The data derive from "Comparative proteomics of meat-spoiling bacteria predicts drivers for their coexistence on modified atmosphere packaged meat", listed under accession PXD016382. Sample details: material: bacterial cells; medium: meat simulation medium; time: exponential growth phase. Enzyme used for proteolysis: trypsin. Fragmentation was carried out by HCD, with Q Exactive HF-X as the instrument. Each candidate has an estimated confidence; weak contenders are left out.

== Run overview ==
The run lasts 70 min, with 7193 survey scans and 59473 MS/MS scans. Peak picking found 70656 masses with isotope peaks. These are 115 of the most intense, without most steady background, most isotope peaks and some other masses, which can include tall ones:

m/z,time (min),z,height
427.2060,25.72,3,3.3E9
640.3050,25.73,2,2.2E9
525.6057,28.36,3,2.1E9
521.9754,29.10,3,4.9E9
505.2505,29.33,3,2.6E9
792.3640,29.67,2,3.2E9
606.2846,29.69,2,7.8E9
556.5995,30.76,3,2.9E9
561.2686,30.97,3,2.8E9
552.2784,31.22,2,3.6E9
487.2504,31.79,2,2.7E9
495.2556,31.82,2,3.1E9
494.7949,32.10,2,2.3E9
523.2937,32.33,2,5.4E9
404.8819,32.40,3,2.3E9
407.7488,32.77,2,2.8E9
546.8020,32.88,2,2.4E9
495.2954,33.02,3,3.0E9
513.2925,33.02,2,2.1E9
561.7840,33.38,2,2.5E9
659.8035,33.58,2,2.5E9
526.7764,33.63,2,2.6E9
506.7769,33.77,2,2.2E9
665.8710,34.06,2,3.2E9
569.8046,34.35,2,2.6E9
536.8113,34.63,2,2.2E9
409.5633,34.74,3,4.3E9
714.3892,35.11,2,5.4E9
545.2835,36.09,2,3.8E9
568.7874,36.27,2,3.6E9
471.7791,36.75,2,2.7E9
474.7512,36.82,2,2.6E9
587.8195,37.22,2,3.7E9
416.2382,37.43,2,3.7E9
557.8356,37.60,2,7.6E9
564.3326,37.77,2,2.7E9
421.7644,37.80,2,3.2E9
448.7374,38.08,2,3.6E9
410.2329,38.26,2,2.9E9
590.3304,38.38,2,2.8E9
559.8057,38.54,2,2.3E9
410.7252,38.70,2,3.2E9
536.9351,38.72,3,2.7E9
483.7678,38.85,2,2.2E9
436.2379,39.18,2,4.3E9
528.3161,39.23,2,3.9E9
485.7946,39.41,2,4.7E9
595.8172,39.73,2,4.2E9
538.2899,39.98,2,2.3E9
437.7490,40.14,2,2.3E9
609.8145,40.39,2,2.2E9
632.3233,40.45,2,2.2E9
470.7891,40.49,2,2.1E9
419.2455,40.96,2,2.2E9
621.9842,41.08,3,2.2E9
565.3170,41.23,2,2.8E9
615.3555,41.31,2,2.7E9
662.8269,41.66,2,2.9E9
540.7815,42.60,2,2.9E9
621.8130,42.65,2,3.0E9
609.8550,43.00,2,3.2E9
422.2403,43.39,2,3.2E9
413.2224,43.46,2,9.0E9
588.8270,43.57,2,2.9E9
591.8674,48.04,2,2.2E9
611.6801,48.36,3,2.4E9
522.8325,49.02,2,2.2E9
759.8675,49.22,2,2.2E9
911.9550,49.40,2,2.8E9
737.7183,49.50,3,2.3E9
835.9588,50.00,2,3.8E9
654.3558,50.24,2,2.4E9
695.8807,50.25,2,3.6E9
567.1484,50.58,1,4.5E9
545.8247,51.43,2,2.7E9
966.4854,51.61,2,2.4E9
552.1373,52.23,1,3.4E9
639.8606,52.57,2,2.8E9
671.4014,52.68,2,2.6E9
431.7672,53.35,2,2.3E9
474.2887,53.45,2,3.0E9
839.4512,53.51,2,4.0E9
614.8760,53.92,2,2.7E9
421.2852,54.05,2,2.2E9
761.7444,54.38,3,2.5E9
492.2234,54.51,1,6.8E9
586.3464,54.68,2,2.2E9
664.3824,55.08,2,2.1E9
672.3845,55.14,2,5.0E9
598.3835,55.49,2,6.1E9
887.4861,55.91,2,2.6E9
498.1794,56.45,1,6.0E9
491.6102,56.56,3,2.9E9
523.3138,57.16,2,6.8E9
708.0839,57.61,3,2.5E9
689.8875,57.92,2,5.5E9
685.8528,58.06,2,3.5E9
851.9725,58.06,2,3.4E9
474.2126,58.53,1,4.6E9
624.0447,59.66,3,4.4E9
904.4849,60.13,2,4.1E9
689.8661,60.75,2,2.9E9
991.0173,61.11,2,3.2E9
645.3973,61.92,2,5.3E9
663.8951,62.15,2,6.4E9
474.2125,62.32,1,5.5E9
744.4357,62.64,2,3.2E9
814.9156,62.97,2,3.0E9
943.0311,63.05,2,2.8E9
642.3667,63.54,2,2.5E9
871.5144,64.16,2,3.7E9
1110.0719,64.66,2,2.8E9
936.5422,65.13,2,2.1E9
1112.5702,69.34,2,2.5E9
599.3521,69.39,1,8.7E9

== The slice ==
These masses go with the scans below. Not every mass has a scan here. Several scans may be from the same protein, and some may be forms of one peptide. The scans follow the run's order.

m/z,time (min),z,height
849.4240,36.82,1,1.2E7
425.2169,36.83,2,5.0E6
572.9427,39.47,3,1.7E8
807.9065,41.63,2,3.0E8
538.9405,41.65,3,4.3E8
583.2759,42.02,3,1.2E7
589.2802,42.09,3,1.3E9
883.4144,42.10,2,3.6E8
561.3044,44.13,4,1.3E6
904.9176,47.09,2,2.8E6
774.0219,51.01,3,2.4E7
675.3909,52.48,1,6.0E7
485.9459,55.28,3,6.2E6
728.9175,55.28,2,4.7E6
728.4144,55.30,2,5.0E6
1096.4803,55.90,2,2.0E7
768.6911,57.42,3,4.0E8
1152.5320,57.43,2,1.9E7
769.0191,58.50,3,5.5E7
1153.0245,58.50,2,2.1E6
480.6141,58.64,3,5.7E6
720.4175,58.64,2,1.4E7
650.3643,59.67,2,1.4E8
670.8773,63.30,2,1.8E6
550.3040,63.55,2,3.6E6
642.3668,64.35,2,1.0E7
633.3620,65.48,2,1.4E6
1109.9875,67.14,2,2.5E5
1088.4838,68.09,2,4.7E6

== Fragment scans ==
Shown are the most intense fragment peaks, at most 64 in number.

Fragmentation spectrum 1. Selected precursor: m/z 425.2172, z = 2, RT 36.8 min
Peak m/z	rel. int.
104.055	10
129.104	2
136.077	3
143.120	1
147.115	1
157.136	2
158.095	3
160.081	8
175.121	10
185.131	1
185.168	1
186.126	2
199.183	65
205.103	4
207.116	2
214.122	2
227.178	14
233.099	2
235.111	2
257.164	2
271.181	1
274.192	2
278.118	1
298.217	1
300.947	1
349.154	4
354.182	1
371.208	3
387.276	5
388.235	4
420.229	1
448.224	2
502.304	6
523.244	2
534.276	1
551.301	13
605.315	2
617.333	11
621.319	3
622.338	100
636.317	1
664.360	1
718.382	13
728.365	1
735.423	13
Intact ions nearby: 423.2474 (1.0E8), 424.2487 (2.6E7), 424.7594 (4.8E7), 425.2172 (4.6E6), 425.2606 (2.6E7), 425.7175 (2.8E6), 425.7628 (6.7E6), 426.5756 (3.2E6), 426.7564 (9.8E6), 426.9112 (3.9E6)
Peaks accounted for:
104.055 → imm M
158.095 → y1-NH3
175.121 → y1
205.103 → a2
233.099 → b2
271.181 → y2-NH3
387.276 → y3
502.304 → y4
617.333 → y5
718.382 → y6
Proposed sequence: MTDDVIR, 0.99

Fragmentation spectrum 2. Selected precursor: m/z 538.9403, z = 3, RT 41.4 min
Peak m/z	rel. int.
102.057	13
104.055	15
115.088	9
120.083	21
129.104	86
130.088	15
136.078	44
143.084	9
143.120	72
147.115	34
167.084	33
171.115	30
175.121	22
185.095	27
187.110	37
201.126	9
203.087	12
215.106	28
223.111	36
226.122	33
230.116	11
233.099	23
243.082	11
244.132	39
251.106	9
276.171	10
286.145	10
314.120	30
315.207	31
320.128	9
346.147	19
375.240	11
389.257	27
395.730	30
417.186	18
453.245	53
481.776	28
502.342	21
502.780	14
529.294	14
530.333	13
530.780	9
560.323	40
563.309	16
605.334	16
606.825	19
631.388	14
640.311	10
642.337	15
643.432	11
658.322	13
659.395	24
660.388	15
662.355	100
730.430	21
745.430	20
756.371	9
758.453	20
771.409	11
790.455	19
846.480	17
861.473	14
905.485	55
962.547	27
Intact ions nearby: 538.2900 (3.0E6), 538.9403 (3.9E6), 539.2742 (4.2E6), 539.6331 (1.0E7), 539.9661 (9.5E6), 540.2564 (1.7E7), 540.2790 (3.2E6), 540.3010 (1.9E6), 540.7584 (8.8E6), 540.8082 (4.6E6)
Peaks accounted for:
102.057 → a1
104.055 → imm M
120.083 → imm F
129.104 → y1-H2O
130.088 → y1-NH3
136.078 → imm Y
147.115 → y1
201.126 → y2-NH3
230.116 → int(AAS)
233.099 → a2
243.082 → b2-H2O
314.120 → b3-H2O
315.207 → y3
320.128 → int(GFD)
481.776 → y9++
530.333 → y5
563.309 → y10++
606.825 → y11++
758.453 → y7
962.547 → y9
Proposed sequence: EMAASYGFDISKPAK, 0.99
Likely interfering peptide: KENQASITNELITR (3+, m/z 539.63): y1 175.121, y2 276.171, y3 389.257, y4 502.342, y5 631.388, b6 658.322, y6 745.430, b7 771.409, y7 846.480

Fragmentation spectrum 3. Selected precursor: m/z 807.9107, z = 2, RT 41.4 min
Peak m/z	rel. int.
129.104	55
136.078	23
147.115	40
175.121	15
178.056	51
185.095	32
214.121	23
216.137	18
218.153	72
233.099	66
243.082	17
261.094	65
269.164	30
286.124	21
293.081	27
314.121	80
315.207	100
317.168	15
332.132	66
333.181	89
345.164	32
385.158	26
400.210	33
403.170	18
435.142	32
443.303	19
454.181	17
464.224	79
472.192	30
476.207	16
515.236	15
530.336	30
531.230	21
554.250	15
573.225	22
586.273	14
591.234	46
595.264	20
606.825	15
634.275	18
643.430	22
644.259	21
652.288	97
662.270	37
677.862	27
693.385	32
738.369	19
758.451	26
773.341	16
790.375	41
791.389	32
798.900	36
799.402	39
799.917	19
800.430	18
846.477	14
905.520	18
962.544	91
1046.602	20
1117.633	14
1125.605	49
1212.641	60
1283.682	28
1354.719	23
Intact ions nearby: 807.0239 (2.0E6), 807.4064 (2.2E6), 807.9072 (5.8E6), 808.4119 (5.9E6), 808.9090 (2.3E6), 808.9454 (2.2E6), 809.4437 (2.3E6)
The same neutral mass as scan 2, in a different charge state and at about the same time. The peaks in common include that scan's y1, y3, y5, y7, y9 and y11++.
Peaks accounted for:
129.104 → y1-H2O
136.078 → imm Y
147.115 → y1
216.137 → int(SK)
218.153 → y2
233.099 → a2
243.082 → b2-H2O
261.094 → b2
314.121 → b3-H2O
315.207 → y3
332.132 → b3
385.158 → b4-H2O
403.170 → b4
443.303 → y4
472.192 → b5-H2O
530.336 → y5
606.825 → y11++
677.862 → y13++
758.451 → y7
798.900 → p-H2O++
799.402 → p-H2O++ isotope
905.520 → y8
962.544 → y9
1125.605 → y10
1212.641 → y11
1283.682 → y12
1354.719 → y13
Proposed sequence: EMAASYGFDISKPAK, 0.99

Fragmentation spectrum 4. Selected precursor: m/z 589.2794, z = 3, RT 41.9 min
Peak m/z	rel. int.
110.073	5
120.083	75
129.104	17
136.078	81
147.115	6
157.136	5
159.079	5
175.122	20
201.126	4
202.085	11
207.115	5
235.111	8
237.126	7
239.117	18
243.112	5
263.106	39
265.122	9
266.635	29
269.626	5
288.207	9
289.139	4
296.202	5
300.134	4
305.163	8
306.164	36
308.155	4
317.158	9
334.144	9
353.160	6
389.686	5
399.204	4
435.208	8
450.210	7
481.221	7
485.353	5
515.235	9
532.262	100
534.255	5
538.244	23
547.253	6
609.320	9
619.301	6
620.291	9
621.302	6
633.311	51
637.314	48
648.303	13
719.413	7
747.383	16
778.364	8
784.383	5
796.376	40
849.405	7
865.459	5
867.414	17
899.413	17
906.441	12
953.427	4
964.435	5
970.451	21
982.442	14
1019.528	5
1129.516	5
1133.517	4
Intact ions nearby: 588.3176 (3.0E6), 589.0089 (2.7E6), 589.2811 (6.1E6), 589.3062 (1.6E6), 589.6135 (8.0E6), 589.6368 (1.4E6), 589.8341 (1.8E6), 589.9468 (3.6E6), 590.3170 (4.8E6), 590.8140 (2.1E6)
Peaks accounted for:
110.073 → imm H
120.083 → imm F
136.078 → imm Y
175.122 → y1
207.115 → int(AY-CO)
235.111 → int(AY)
237.126 → int(YT-CO)
239.117 → b2
243.112 → int(NQ)
263.106 → int(FD)
265.122 → int(YT)
266.635 → y4++
269.626 → b5++
289.139 → y2-NH3
300.134 → int(NQG)
306.164 → y2
308.155 → y5-H2O++
317.158 → y5++
334.144 → int(FDA)
353.160 → b3
389.686 → y6-H2O++
399.204 → int(NQGV)
435.208 → y3
450.210 → b8++
481.221 → b4
515.235 → y4-NH3
532.262 → y4
538.244 → b5
609.320 → a6
619.301 → b6-H2O
620.291 → b6-NH3
633.311 → y5
637.314 → b6
778.364 → y6-H2O
784.383 → b7
796.376 → y6
849.405 → y7-H2O
867.414 → y7
899.413 → b8
953.427 → b9-NH3
964.435 → y8-H2O
970.451 → b9
982.442 → y8
1129.516 → y9
1133.517 → b10
Proposed sequence: THNQGVFDAYTPEMR, 0.99

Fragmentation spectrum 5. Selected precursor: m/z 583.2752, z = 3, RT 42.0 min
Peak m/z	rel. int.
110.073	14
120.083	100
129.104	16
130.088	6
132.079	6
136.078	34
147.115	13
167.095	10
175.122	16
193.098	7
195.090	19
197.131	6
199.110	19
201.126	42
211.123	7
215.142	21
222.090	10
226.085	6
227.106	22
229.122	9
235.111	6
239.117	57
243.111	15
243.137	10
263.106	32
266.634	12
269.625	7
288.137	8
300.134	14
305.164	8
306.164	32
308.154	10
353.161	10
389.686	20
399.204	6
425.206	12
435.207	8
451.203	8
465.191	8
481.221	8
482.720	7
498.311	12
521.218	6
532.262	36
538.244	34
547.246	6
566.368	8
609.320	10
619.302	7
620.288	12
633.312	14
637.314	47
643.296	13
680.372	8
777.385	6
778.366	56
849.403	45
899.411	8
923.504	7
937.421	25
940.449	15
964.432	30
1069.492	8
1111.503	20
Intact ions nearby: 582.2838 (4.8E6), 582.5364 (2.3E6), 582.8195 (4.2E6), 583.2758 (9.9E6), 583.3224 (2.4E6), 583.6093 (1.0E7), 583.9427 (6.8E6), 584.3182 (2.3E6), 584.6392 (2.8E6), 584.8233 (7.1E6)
Compared with scan 4, the neutral mass is about 18.01 Da lighter. The peaks in common include that scan's b5++, b6, b8, y1, y2, y3, y4 and y4++. Shifted by that mass, divided by the ion's charge: that scan's y5++ to 308.154, y6 to 778.366, y7 to 849.403, y8 to 964.432, y9 to 1111.503.
Peaks accounted for:
110.073 → imm H
120.083 → imm F
136.078 → imm Y
175.122 → y1
199.110 → int(PE-CO)
211.123 → a2
227.106 → int(PE)
235.111 → int(AY)
239.117 → b2
243.111 → int(NQ)
263.106 → int(FD)
266.634 → y4++
269.625 → b5++
300.134 → int(NQG)
306.164 → y2
308.154 → y5++
353.161 → b3
389.686 → y6++
399.204 → int(NQGV)
425.206 → y7++
435.207 → y3
481.221 → b4
482.720 → y8++
521.218 → b5-NH3
532.262 → y4
538.244 → b5
547.246 → y9-H2O++
609.320 → a6
619.302 → b6-H2O
620.288 → b6-NH3
637.314 → b6
778.366 → y6
849.403 → y7
899.411 → b8
964.432 → y8
1111.503 → y9
Proposed sequence: THNQGVFDAYT(-h2o)PEMR, 0.70

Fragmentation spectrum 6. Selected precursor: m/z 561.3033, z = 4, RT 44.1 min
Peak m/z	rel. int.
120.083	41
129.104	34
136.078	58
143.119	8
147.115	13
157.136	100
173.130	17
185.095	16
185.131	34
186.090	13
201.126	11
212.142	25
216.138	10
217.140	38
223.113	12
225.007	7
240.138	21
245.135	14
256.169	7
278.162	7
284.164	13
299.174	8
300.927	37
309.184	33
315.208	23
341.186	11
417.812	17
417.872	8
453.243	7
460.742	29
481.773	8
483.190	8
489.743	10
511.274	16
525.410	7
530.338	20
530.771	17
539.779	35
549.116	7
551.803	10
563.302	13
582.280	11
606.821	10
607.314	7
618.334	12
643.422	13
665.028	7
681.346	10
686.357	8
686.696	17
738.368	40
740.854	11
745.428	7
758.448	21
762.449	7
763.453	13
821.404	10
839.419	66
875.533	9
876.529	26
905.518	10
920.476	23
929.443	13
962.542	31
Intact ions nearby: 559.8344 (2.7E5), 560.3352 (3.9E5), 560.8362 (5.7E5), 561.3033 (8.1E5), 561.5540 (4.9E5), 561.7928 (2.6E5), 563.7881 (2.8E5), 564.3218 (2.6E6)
Peaks accounted for:
120.083 → imm F
129.104 → y1-H2O
136.078 → imm Y
147.115 → y1
157.136 → a2
185.131 → b2
201.126 → y2-NH3
299.174 → int(LGQ)
315.208 → y3
481.773 → y9++
483.190 → int(YGFD)
530.338 → y5
563.302 → y10++
606.821 → y11++
643.422 → y6
686.357 → y19+++
686.696 → y19+++ isotope
758.448 → y7
905.518 → y8
962.542 → y9
Proposed sequence: ALGQLKEM(ox)AASYGFDISKPAK at M+1, 0.98

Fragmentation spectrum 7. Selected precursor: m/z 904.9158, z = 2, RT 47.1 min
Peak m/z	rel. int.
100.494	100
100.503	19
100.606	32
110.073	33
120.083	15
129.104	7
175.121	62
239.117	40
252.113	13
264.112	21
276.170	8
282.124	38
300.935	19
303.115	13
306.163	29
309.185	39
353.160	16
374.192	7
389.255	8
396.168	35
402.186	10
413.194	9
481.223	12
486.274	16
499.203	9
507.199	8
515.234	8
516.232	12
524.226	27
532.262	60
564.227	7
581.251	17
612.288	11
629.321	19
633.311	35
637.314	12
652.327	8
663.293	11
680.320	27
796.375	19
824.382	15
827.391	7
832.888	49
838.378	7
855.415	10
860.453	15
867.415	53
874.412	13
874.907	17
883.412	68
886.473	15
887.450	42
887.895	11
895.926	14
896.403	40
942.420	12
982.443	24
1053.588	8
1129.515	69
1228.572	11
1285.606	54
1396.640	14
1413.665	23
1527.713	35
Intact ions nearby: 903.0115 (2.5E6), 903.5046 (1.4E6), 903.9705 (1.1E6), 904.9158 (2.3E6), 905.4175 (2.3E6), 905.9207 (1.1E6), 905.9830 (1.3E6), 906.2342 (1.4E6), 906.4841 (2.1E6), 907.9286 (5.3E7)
Compared with scan 4, this peptide measures about 43.00 Da heavier. Recurring here: that scan's y1, y2, y4, y5, y6, y7, y8 and y9. Moved by the same mass: that scan's b2 to 282.124, b3 to 396.168, b4 to 524.226, b5 to 581.251, b6 to 680.320.
Peaks accounted for:
110.073 → imm H
120.083 → imm F
175.121 → y1
252.113 → int(HN)
264.112 → b2-H2O
282.124 → b2
306.163 → y2
396.168 → b3
507.199 → b4-NH3
515.234 → y4-NH3
524.226 → b4
532.262 → y4
564.227 → b5-NH3
581.251 → b5
633.311 → y5
652.327 → a6
663.293 → b6-NH3
680.320 → b6
796.375 → y6
824.382 → y14-NH3++
827.391 → b7
832.888 → y14++
867.415 → y7
896.403 → p-NH3++
942.420 → b8
982.443 → y8
1129.515 → y9
1228.572 → y10
1285.606 → y11
1396.640 → y12-NH3
1413.665 → y12
1527.713 → y13
Proposed sequence: (carb)-THNQGVFDAYTPEMR, 0.90

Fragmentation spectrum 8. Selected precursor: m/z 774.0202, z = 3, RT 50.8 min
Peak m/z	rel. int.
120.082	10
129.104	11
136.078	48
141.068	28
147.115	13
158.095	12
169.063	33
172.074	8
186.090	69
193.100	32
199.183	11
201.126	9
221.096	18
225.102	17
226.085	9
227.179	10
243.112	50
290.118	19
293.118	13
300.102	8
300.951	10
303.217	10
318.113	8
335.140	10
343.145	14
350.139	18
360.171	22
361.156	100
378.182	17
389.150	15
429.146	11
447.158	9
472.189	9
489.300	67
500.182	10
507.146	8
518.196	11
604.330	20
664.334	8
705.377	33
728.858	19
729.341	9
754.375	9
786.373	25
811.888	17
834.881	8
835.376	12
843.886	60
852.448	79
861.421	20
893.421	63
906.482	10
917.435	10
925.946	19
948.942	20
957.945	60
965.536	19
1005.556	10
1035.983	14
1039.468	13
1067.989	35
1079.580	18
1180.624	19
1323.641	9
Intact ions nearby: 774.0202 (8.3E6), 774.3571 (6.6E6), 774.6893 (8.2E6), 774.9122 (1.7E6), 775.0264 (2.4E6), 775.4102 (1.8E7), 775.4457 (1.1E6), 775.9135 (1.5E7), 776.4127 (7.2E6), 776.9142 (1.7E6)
Peaks accounted for:
120.082 → imm F
129.104 → y1-H2O
136.078 → imm Y
147.115 → y1
158.095 → a2
169.063 → b2-NH3
172.074 → int(NG)
186.090 → b2
193.100 → int(GY-CO)
221.096 → int(GY)
225.102 → b3-H2O
226.085 → b3-NH3
243.112 → b3
293.118 → int(YE)
303.217 → y2
335.140 → int(NGY)
350.139 → int(GYE)
389.150 → b4-NH3
489.300 → y3
507.146 → int(DDEM(ox))
518.196 → b5-NH3
604.330 → y4
664.334 → y10++
705.377 → y5
728.858 → y11++
754.375 → y12-CH4SO++
786.373 → y12++
811.888 → y13-CH4SO++
834.881 → y13-H2O++
835.376 → y13-NH3++
843.886 → y13++
852.448 → y6
861.421 → y14-CH4SO++
893.421 → y14++
925.946 → y15-CH4SO++
948.942 → y15-H2O++
957.945 → y15++
965.536 → y7
1035.983 → y17-CH4SO++
1039.468 → y16++
1067.989 → y17++
1079.580 → y8
1180.624 → y9
Proposed sequence: ANGYEVDDEM(ox)TNIFTDWRK, 0.99

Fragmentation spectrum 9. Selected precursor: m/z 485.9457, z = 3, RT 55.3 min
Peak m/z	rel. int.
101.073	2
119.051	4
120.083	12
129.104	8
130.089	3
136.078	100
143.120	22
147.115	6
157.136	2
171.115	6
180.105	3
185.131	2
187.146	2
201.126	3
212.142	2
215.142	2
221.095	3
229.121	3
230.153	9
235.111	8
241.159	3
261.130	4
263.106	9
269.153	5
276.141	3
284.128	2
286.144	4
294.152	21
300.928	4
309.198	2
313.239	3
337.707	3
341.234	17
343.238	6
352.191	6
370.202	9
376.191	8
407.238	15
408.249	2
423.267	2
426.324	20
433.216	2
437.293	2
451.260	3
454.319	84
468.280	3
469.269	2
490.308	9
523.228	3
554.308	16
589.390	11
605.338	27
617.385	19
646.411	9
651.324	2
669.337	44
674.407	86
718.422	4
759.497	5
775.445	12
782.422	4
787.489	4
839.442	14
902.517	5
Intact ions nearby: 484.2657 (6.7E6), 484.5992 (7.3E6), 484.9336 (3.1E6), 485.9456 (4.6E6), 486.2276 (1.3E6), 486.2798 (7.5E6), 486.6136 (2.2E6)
Peaks accounted for:
120.083 → imm F
129.104 → y1-H2O
130.089 → y1-NH3
136.078 → imm Y
143.120 → int(GI-CO)
147.115 → y1
157.136 → int(IA-CO)
171.115 → int(GI)
185.131 → int(IA)
201.126 → int(ID-CO)
221.095 → int(YG)
229.121 → int(ID)
230.153 → y2-CH4SO
235.111 → int(DF-CO)
261.130 → int(LM(ox))
263.106 → int(DF)
276.141 → y2-H2O
286.144 → int(GID)
294.152 → y2
309.198 → b5++
313.239 → a3
337.707 → b6++
341.234 → b3
343.238 → y3-CH4SO
376.191 → int(IDF)
407.238 → y3
426.324 → a4
433.216 → int(GIDF)
437.293 → b4-NH3
454.319 → b4
490.308 → y4-CH4SO
523.228 → int(DFLM(ox))
554.308 → y4
589.390 → a5
605.338 → y5-CH4SO
617.385 → b5
646.411 → a6
651.324 → y5-H2O
669.337 → y5
674.407 → b6
718.422 → y6-CH4SO
759.497 → a7
775.445 → y7-CH4SO
782.422 → y6
787.489 → b7
839.442 → y7
902.517 → b8
Proposed sequence: RIALYGIDFLM(ox)K, 0.99

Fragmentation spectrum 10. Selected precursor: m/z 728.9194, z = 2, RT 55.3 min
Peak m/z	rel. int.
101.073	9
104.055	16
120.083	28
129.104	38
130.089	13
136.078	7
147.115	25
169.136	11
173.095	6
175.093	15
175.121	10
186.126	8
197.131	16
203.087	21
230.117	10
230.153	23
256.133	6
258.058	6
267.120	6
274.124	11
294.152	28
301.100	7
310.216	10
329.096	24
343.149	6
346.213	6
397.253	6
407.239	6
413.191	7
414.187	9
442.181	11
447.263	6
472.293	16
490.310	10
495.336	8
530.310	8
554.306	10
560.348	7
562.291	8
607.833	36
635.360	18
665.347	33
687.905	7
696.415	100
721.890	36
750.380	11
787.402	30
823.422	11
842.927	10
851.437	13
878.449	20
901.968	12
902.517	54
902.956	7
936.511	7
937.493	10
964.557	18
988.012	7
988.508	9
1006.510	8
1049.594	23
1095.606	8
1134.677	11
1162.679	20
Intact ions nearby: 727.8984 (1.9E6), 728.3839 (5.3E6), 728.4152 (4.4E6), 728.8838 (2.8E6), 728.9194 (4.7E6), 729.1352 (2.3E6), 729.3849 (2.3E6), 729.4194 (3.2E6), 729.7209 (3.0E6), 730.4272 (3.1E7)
Peaks accounted for:
104.055 → imm M
120.083 → imm F
129.104 → y1-H2O
130.089 → y1-NH3
136.078 → imm Y
147.115 → y1
230.153 → y2-CH4SO
294.152 → y2
407.239 → y3
447.263 → int(LYGI)
490.310 → y4-CH4SO
554.306 → y4
696.415 → p-CH4SO++
902.517 → b8
1049.594 → b9
1134.677 → a10
1162.679 → b10
Proposed sequence: RIALYGIDFLM(ox)K at M+1, 0.60

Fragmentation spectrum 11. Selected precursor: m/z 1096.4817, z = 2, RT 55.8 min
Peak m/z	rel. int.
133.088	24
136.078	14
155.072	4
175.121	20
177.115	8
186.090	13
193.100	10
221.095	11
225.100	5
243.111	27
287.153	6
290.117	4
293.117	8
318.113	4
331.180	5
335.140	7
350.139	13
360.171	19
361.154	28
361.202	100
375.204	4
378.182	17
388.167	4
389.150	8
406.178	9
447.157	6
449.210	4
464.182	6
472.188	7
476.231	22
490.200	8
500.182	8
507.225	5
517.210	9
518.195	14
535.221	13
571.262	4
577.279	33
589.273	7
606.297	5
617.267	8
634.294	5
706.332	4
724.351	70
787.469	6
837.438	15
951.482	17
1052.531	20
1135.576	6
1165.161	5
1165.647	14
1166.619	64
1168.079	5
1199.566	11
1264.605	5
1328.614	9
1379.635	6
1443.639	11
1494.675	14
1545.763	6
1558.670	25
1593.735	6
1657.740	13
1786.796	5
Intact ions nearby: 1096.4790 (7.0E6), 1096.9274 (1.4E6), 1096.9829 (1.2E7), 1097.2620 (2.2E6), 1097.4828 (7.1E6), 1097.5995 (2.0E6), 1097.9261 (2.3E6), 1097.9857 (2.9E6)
Against scan 8, this peptide measures about 128.09 Da lighter. Recurring here: scan 8's b2 and b3. Shifted by that mass: that scan's y2 to 175.121 (y1 here), y3 to 361.202 (y2 here), y4 to 476.231 (y3 here), y5 to 577.279 (y4 here), y6 to 724.351 (y5 here).
Peaks accounted for:
136.078 → imm Y
175.121 → y1
186.090 → b2
193.100 → int(GY-CO)
221.095 → int(GY)
225.100 → b3-H2O
243.111 → b3
293.117 → int(YE)
335.140 → int(NGY)
350.139 → int(GYE)
361.202 → y2
378.182 → a4
388.167 → b4-H2O
389.150 → b4-NH3
406.178 → b4
449.210 → int(GYEV)
464.182 → int(NGYE)
476.231 → y3
507.225 → a5
517.210 → b5-H2O
518.195 → b5-NH3
535.221 → b5
577.279 → y4
606.297 → a6
617.267 → b6-NH3
634.294 → b6
724.351 → y5
837.438 → y6
951.482 → y7
1052.531 → y8
1135.576 → y9-CH4SO
1199.566 → y9
1264.605 → y10-CH4SO
1328.614 → y10
1379.635 → y11-CH4SO
1443.639 → y11
1494.675 → y12-CH4SO
1558.670 → y12
1593.735 → y13-CH4SO
1657.740 → y13
1786.796 → y14
Proposed sequence: ANGYEVDDEM(ox)TNIFTDWR, 0.99

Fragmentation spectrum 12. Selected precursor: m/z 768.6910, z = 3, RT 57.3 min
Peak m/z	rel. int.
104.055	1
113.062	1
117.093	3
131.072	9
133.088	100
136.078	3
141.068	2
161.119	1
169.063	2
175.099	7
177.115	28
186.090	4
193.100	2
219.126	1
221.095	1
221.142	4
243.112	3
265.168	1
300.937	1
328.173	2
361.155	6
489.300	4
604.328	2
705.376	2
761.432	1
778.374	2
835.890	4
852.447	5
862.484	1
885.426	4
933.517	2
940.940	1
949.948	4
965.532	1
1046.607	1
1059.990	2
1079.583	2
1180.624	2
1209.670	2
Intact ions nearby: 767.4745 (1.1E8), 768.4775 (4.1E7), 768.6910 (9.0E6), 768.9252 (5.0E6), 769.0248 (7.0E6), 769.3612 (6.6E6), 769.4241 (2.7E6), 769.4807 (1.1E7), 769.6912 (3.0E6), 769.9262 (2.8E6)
Against scan 8, this peptide measures about 15.99 Da lighter. Recurring here: that scan's b3, y3, y4, y5, y6, y7, y8 and y9. Shifted by that mass, divided by the ion's charge: that scan's y12++ to 778.374, y13++ to 835.890, y14++ to 885.426, y15++ to 949.948, y17++ to 1059.990.
Peaks accounted for:
104.055 → imm M
136.078 → imm Y
169.063 → b2-NH3
186.090 → b2
243.112 → b3
489.300 → y3
604.328 → y4
705.376 → y5
778.374 → y12++
835.890 → y13++
852.447 → y6
885.426 → y14++
940.940 → y15-H2O++
949.948 → y15++
965.532 → y7
1059.990 → y17++
1079.583 → y8
1180.624 → y9
Proposed sequence: ANGYEVDDEMTNIFTDWRK, 0.99
Likely interfering peptide: MPVYLATPLTTMAK (2+, m/z 768.92): b3 328.173, y7 761.432, y8 862.484, y9 933.517, y10 1046.607, y11 1209.670

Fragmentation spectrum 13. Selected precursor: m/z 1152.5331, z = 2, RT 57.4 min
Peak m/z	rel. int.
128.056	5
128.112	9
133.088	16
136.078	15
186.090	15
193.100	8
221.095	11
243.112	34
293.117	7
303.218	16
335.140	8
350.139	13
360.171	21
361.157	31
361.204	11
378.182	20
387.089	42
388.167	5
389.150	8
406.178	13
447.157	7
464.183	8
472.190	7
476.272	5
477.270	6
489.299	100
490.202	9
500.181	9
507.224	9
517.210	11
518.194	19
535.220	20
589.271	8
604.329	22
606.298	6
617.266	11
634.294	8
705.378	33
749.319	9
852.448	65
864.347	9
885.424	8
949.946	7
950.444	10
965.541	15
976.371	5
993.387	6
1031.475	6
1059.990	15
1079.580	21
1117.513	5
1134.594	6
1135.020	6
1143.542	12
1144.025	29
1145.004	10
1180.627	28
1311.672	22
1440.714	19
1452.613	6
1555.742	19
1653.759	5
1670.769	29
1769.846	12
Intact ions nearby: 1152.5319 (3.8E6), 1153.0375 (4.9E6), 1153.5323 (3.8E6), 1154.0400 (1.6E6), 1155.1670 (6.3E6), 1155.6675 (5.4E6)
Same neutral mass as scan 12, at another charge and at about the same time. Recurring here: that scan's y5, y6, y7, y8, y9, y14++, y15++ and y17++.
Peaks accounted for:
136.078 → imm Y
186.090 → b2
193.100 → int(GY-CO)
221.095 → int(GY)
243.112 → b3
293.117 → int(YE)
303.218 → y2
335.140 → int(NGY)
350.139 → int(GYE)
378.182 → a4
388.167 → b4-H2O
389.150 → b4-NH3
406.178 → b4
464.183 → int(NGYE)
489.299 → y3
507.224 → a5
517.210 → b5-H2O
518.194 → b5-NH3
535.220 → b5
604.329 → y4
606.298 → a6
617.266 → b6-NH3
634.294 → b6
705.378 → y5
749.319 → b7
852.448 → y6
864.347 → b8
885.424 → y14++
949.946 → y15++
950.444 → y15++ isotope
965.541 → y7
976.371 → b9-NH3
993.387 → b9
1031.475 → y16++
1059.990 → y17++
1079.580 → y8
1144.025 → p-NH3++
1180.627 → y9
1311.672 → y10
1440.714 → y11
1452.613 → b13
1555.742 → y12
1670.769 → y13
1769.846 → y14
Proposed sequence: ANGYEVDDEMTNIFTDWRK, 0.99

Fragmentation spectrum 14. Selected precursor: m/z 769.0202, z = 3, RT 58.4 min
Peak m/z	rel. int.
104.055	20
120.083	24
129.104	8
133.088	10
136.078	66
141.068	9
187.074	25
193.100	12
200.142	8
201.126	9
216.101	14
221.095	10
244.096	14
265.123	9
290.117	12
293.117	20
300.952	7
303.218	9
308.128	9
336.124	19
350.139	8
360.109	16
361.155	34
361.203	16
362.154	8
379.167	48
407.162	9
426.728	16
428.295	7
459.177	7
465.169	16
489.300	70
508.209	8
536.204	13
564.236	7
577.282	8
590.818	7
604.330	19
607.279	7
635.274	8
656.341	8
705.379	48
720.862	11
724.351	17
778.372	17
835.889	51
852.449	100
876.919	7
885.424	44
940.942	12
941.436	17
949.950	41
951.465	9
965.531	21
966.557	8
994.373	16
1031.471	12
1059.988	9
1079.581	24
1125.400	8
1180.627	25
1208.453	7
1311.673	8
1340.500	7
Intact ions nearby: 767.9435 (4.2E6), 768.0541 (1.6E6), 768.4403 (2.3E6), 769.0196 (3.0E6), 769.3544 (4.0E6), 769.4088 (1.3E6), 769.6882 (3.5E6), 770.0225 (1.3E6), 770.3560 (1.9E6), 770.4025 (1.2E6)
Against scan 13, the neutral mass is about 0.99 Da heavier. Shared peaks include that scan's y7, y8, y9, y10, y14++, y15++, y16++ and y17++. Shifted by that mass: that scan's b2 to 187.074, b3 to 244.096, b4 to 407.162, b5 to 536.204, b6 to 635.274.
Peaks accounted for:
104.055 → imm M
120.083 → imm F
129.104 → y1-H2O
136.078 → imm Y
187.074 → b2
193.100 → int(GY-CO)
216.101 → a3
221.095 → int(GY)
244.096 → b3
265.123 → int(YE-CO)
293.117 → int(YE)
303.218 → y2
336.124 → int(N(deam)GY)
350.139 → int(GYE)
360.109 → int(DDE)
379.167 → a4
407.162 → b4
426.728 → y6++
459.177 → int(EVDD)
465.169 → int(N(deam)GYE)
489.300 → y3
508.209 → a5
536.204 → b5
590.818 → y9++
604.330 → y4
607.279 → a6
635.274 → b6
656.341 → y10++
705.379 → y5
720.862 → y11++
778.372 → y12++
835.889 → y13++
852.449 → y6
876.919 → y14-NH3++
885.424 → y14++
940.942 → y15-H2O++
941.436 → y15-NH3++
949.950 → y15++
965.531 → y7
994.373 → b9
1031.471 → y16++
1059.988 → y17++
1079.581 → y8
1180.627 → y9
1208.453 → b11-H2O
1311.673 → y10
1340.500 → b12
Proposed sequence: AN(deam)GYEVDDEMTNIFTDWRK, 0.98

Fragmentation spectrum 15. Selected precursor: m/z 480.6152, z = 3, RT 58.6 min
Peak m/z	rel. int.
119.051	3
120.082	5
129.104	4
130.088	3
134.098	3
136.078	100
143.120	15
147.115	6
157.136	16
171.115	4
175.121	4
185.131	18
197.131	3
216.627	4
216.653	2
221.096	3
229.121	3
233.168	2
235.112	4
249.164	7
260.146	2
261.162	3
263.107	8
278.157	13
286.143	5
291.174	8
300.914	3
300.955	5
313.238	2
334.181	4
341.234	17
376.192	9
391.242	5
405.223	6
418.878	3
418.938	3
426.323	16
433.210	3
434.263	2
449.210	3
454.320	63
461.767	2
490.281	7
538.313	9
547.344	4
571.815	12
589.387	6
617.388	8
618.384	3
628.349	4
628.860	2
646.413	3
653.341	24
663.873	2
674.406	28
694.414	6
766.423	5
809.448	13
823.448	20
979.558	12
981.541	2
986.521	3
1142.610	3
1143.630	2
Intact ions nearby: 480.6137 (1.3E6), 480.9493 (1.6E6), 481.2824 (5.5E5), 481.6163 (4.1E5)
Against scan 9, the neutral mass is about 15.99 Da lighter. Shared peaks include scan 9's b3, b4, b5, b6 and y1. Shifted by that mass: scan 9's y2 to 278.157, y3 to 391.242, y4 to 538.313, y5 to 653.341, y6 to 766.423.
Peaks accounted for:
120.082 → imm F
129.104 → y1-H2O
130.088 → y1-NH3
136.078 → imm Y
143.120 → int(GI-CO)
147.115 → y1
157.136 → int(IA-CO)
171.115 → int(GI)
185.131 → int(IA)
221.096 → int(YG)
229.121 → int(ID)
233.168 → int(FL-CO)
235.112 → int(DF-CO)
260.146 → y2-H2O
261.162 → int(FL)
263.107 → int(DF)
278.157 → y2
286.143 → int(GID)
313.238 → a3
334.181 → int(LYG)
341.234 → b3
376.192 → int(IDF)
391.242 → y3
426.323 → a4
449.210 → int(YGID)
454.320 → b4
538.313 → y4
589.387 → a5
617.388 → b5
646.413 → a6
653.341 → y5
674.406 → b6
766.423 → y6
823.448 → y7
986.521 → y8
Proposed sequence: RIALYGIDFLMK, 0.99

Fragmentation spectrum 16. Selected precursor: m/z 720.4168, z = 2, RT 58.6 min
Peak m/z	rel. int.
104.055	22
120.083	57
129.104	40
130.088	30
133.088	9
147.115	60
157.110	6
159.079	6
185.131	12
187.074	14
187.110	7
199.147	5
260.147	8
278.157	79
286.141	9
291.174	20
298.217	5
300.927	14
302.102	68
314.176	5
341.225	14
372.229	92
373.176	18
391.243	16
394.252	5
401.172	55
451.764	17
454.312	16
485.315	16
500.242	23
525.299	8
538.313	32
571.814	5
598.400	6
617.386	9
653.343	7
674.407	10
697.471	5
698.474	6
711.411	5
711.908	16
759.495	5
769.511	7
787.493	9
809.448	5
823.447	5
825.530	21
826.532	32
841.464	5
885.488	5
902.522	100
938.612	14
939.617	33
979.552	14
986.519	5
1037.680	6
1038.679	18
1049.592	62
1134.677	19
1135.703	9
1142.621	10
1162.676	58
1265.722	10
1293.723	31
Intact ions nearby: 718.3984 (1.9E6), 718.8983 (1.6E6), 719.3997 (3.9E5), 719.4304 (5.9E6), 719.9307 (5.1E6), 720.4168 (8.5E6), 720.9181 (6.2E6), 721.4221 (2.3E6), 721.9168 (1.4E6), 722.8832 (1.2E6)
Same neutral mass as scan 15, in a different charge state and at about the same time. Recurring here: that scan's b6, y1, y2, y3, y4, y5, y7 and y8.
Peaks accounted for:
104.055 → imm M
120.083 → imm F
129.104 → y1-H2O
130.088 → y1-NH3
147.115 → y1
185.131 → int(IA)
260.147 → y2-H2O
278.157 → y2
286.141 → int(GID)
298.217 → int(IAL)
391.243 → y3
394.252 → b7++
451.764 → b8++
525.299 → b9++
538.313 → y4
617.386 → b5
653.343 → y5
674.407 → b6
711.411 → p-H2O++
711.908 → p-NH3++
759.495 → a7
787.493 → b7
823.447 → y7
885.488 → b8-NH3
902.522 → b8
986.519 → y8
1049.592 → b9
1134.677 → a10
1162.676 → b10
1265.722 → y11-H2O
1293.723 → b11
Proposed sequence: RIALYGIDFLMK, 0.99
Likely interfering peptide: DADVVIGAVLIPGAK (2+, m/z 719.43): b2 187.074, b3 302.102, y4 372.229, b4 401.172, y5 485.315, b5 500.242, y6 598.400, y7 697.471, y9 825.530, y10 938.612, y11 1037.680

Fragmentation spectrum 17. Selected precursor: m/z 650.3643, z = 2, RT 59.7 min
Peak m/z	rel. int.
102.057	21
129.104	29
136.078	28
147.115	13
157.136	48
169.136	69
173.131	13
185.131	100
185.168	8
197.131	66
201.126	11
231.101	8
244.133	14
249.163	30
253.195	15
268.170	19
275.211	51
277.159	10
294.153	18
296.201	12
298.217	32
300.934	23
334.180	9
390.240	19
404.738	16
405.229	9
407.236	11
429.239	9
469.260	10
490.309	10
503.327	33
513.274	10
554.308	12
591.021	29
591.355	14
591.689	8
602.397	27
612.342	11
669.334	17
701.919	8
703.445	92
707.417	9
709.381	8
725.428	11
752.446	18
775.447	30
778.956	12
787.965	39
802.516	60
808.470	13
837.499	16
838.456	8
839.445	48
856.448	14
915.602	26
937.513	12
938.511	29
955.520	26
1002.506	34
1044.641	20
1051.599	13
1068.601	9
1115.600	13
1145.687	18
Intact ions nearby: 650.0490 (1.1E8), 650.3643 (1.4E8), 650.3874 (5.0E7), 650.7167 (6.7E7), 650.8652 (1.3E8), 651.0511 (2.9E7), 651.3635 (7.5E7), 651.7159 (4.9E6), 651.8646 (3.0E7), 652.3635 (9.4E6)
Compared with scan 9, this peptide measures about 156.10 Da lighter. The peaks in common include that scan's y1, y2, y3, y4, y5 and y7. Shifted by that mass: that scan's b3 to 185.131 (b2 here), b4 to 298.217 (b3 here).
Peaks accounted for:
129.104 → y1-H2O
136.078 → imm Y
147.115 → y1
157.136 → a2
185.131 → b2
294.153 → y2
298.217 → b3
334.180 → int(LYG)
407.236 → y3
490.309 → y4-CH4SO
554.308 → y4
669.334 → y5
775.447 → y7-CH4SO
839.445 → y7
938.511 → y8-CH4SO
1002.506 → y8
1051.599 → y9-CH4SO
1115.600 → y9
Proposed sequence: IALYGIDFLM(ox)K, 0.99

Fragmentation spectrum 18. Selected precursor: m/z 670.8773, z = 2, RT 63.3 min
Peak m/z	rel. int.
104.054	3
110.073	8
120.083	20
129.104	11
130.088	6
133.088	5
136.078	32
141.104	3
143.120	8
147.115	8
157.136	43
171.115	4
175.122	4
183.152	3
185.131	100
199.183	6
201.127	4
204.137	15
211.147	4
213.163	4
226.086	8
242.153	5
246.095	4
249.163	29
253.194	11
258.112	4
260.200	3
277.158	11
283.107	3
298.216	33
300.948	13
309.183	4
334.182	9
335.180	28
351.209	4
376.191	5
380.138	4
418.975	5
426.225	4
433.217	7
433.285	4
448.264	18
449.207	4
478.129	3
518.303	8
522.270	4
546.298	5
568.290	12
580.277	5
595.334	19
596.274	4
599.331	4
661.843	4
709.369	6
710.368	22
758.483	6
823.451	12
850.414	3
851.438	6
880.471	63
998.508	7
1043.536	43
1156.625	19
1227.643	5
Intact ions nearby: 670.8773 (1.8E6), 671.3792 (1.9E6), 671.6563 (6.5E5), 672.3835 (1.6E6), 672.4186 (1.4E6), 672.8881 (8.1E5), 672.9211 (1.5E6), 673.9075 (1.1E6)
Relative to scan 17, the neutral mass is about 41.03 Da heavier. The peaks in common include scan 17's b2, b3 and y1. Moved by the same mass: scan 17's y2 to 335.180, y3 to 448.264, y4 to 595.334, y5 to 710.368, y7 to 880.471.
Peaks accounted for:
104.054 → imm M
120.083 → imm F
129.104 → y1-H2O
130.088 → y1-NH3
136.078 → imm Y
143.120 → int(GI-CO)
147.115 → y1
157.136 → a2
171.115 → int(GI)
185.131 → b2
249.163 → int(LY-CO)
277.158 → int(LY)
298.216 → b3
334.182 → int(LYG)
335.180 → y2
376.191 → int(IDF)
433.217 → int(GIDF)
448.264 → y3
449.207 → int(YGID)
518.303 → b5
522.270 → y8++
595.334 → y4
710.368 → y5
823.451 → y6
880.471 → y7
1043.536 → y8
1156.625 → y9
Proposed sequence: IALYGIDFLM(cam)K, 0.75

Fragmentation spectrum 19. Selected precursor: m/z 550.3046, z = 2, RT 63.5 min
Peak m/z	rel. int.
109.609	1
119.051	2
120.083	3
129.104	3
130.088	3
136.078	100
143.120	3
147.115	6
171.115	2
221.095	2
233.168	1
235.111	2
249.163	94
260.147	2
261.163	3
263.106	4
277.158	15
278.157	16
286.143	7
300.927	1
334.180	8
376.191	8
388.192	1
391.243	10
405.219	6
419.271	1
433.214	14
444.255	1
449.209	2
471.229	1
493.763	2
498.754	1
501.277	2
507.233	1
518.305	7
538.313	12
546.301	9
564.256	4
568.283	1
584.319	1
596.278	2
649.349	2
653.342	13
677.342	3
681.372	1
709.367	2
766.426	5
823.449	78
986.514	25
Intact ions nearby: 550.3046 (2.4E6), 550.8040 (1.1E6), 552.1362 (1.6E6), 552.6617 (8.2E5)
Relative to scan 16, this peptide measures about 340.22 Da lighter. Recurring here: that scan's y1, y2, y3, y4, y5, y7 and y8. Moved by the same mass: scan 16's b5 to 277.158 (b2 here), b6 to 334.180 (b3 here), b9 to 709.367 (b6 here).
Peaks accounted for:
120.083 → imm F
129.104 → y1-H2O
130.088 → y1-NH3
136.078 → imm Y
143.120 → int(GI-CO)
147.115 → y1
171.115 → int(GI)
221.095 → int(YG)
233.168 → int(FL-CO)
235.111 → int(DF-CO)
249.163 → a2
260.147 → y2-H2O
261.163 → int(FL)
263.106 → int(DF)
277.158 → b2
278.157 → y2
286.143 → int(GID)
334.180 → b3
376.191 → int(IDF)
391.243 → y3
433.214 → int(GIDF)
449.209 → int(YGID)
493.763 → y8++
507.233 → int(DFLM)
538.313 → y4
653.342 → y5
681.372 → a6
709.367 → b6
766.426 → y6
823.449 → y7
986.514 → y8
Proposed sequence: LYGIDFLMK, 0.99

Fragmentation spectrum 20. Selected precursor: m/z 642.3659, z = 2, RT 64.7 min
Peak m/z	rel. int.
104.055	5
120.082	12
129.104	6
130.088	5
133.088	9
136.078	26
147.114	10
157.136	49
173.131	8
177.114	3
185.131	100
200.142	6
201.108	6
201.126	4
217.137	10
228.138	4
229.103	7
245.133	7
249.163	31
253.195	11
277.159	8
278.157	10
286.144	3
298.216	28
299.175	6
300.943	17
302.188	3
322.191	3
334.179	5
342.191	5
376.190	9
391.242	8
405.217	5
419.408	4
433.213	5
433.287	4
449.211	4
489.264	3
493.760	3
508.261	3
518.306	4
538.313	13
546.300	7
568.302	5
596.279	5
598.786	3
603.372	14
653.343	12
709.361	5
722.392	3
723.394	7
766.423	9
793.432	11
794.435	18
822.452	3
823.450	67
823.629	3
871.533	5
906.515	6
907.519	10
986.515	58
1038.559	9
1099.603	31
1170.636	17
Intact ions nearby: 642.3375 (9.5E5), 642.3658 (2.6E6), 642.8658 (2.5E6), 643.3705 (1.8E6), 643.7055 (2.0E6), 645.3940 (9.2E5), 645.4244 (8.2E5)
Compared with scan 17, the neutral mass is about 16.00 Da lighter. Shared peaks include that scan's b2, b3 and y1. Moved by the same mass: scan 17's y2 to 278.157, y3 to 391.242, y4 to 538.313, y5 to 653.343, y7 to 823.450.
Peaks accounted for:
104.055 → imm M
120.082 → imm F
129.104 → y1-H2O
130.088 → y1-NH3
136.078 → imm Y
147.114 → y1
157.136 → a2
185.131 → b2
245.133 → int(LM)
249.163 → int(LY-CO)
277.159 → int(LY)
278.157 → y2
286.144 → int(GID)
298.216 → b3
334.179 → int(LYG)
376.190 → int(IDF)
391.242 → y3
405.217 → int(ALYG)
433.213 → int(GIDF)
449.211 → int(YGID)
493.760 → y8++
518.306 → b5
538.313 → y4
653.343 → y5
766.423 → y6
823.450 → y7
986.515 → y8
1099.603 → y9
1170.636 → y10
Proposed sequence: IALYGIDFLMK, 0.99

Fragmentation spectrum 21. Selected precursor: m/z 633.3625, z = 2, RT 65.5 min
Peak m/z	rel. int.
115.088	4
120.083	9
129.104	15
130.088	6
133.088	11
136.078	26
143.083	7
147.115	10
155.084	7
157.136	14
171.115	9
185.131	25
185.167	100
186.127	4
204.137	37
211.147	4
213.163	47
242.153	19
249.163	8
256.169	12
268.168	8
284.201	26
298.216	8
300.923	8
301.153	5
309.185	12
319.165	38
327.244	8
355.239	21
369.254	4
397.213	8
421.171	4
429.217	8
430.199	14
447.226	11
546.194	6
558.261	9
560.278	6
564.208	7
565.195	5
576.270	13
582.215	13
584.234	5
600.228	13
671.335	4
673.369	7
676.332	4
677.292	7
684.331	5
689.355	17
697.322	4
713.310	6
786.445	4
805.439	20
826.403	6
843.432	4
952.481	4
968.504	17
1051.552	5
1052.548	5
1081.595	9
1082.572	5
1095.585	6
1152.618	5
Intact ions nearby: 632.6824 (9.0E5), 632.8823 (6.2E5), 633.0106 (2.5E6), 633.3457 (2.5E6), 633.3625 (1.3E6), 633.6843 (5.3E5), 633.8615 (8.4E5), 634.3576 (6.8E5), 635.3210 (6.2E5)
Compared with scan 20, the neutral mass is about 18.01 Da lighter. Recurring here: that scan's b2, b3 and y1. Moved by the same mass: scan 20's y7 to 805.439, y8 to 968.504, y9 to 1081.595, y10 to 1152.618.
Peaks accounted for:
120.083 → imm F
129.104 → y1-H2O
130.088 → y1-NH3
136.078 → imm Y
147.115 → y1
157.136 → a2
185.131 → b2
298.216 → b3
805.439 → y7
968.504 → y8
1081.595 → y9
1152.618 → y10
Proposed sequence: IALYGID(-h2o)FLMK, 0.80

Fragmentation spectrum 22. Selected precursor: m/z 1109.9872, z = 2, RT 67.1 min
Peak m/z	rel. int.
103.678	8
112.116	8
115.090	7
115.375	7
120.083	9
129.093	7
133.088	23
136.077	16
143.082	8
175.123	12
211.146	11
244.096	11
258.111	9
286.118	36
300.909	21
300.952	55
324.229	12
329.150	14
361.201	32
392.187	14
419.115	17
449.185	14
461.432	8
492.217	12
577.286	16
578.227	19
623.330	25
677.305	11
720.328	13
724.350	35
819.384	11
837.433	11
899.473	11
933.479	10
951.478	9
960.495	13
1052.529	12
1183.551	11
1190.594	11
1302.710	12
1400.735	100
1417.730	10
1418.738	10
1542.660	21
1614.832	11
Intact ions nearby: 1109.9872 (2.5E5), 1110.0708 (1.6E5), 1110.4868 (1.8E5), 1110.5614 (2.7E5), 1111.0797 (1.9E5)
Against scan 11, the neutral mass is about 27.01 Da heavier. Shared peaks include that scan's y1, y2, y4, y5, y6, y7 and y8.
Peaks accounted for:
120.083 → imm F
136.077 → imm Y
175.123 → y1
286.118 → b3
361.201 → y2
392.187 → int(YEV)
449.185 → b4
577.286 → y4
578.227 → b5
677.305 → b6
724.350 → y5
837.433 → y6
933.479 → y7-H2O
951.478 → y7
1052.529 → y8
1542.660 → y12
Proposed sequence: (carb)-ANGYEVDDEMTNIFTDWR, 0.90

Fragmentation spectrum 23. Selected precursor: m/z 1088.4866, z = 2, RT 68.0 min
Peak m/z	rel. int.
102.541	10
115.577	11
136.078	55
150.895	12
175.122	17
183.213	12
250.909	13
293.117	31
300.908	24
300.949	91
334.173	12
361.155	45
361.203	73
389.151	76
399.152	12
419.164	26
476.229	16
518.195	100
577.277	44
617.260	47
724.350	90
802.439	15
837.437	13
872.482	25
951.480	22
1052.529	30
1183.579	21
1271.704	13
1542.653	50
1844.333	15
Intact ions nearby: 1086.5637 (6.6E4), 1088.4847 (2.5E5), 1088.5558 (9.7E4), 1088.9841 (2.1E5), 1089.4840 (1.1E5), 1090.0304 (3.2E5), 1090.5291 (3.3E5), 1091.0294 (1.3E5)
Against scan 11, this peptide measures about 15.99 Da lighter. Recurring here: that scan's y1, y2, y3, y4, y5, y6, y7 and y8. Shifted by that mass: that scan's y9 to 1183.579.
Peaks accounted for:
136.078 → imm Y
175.122 → y1
293.117 → int(YE)
361.203 → y2
389.151 → b4-NH3
476.229 → y3
518.195 → b5-NH3
577.277 → y4
617.260 → b6-NH3
724.350 → y5
837.437 → y6
951.480 → y7
1052.529 → y8
1183.579 → y9
Proposed sequence: ANGYEVDDEMTNIFTDWR, 0.99

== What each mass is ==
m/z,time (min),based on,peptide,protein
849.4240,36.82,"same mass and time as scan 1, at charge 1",MTDDVIR,pflB
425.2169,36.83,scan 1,MTDDVIR,pflB
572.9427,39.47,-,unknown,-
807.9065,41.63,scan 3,EMAASYGFDISKPAK,pflB
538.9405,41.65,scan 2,EMAASYGFDISKPAK,pflB
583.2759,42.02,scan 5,THNQGVFDAYT(-h2o)PEMR (uncertain),"pflB, if the peptide is right"
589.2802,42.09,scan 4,THNQGVFDAYTPEMR,pflB
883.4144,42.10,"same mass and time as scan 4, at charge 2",THNQGVFDAYTPEMR,pflB
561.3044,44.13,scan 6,ALGQLKEM(ox)AASYGFDISKPAK at M+1,pflB
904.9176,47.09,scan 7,(carb)-THNQGVFDAYTPEMR,pflB
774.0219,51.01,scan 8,ANGYEVDDEM(ox)TNIFTDWRK,pflB
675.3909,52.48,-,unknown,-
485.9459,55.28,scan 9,RIALYGIDFLM(ox)K,pflB
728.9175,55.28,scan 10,RIALYGIDFLM(ox)K at M+1 (uncertain),"pflB, if the peptide is right"
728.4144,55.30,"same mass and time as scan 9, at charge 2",RIALYGIDFLM(ox)K,pflB
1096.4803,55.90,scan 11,ANGYEVDDEM(ox)TNIFTDWR,pflB
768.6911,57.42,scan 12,ANGYEVDDEMTNIFTDWRK,pflB
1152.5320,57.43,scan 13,ANGYEVDDEMTNIFTDWRK,pflB
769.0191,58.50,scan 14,AN(deam)GYEVDDEMTNIFTDWRK,pflB
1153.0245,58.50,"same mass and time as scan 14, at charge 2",AN(deam)GYEVDDEMTNIFTDWRK,pflB
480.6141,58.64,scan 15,RIALYGIDFLMK,pflB
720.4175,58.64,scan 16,RIALYGIDFLMK,pflB
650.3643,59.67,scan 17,IALYGIDFLM(ox)K,pflB
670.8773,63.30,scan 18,IALYGIDFLM(cam)K (uncertain),"pflB, if the peptide is right"
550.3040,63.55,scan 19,LYGIDFLMK,pflB
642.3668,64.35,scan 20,IALYGIDFLMK,pflB
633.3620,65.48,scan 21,IALYGID(-h2o)FLMK (uncertain),"pflB, if the peptide is right"
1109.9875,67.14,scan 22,(carb)-ANGYEVDDEMTNIFTDWR,pflB
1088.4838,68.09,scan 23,ANGYEVDDEMTNIFTDWR,pflB

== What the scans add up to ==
- Scans 1, 2, 3, 4, 6, 7, 8, 9, 11, 12, 13, 14, 15, 16, 17, 19, 20, 22 and 23: 9 peptides of Formate acetyltransferase (pflB, A0A2R8A076). These scans cover residues 117-150, 176-187, 201-207 and 218-238 of its 748 residues. Scans 5, 10, 18 and 21 may belong here too.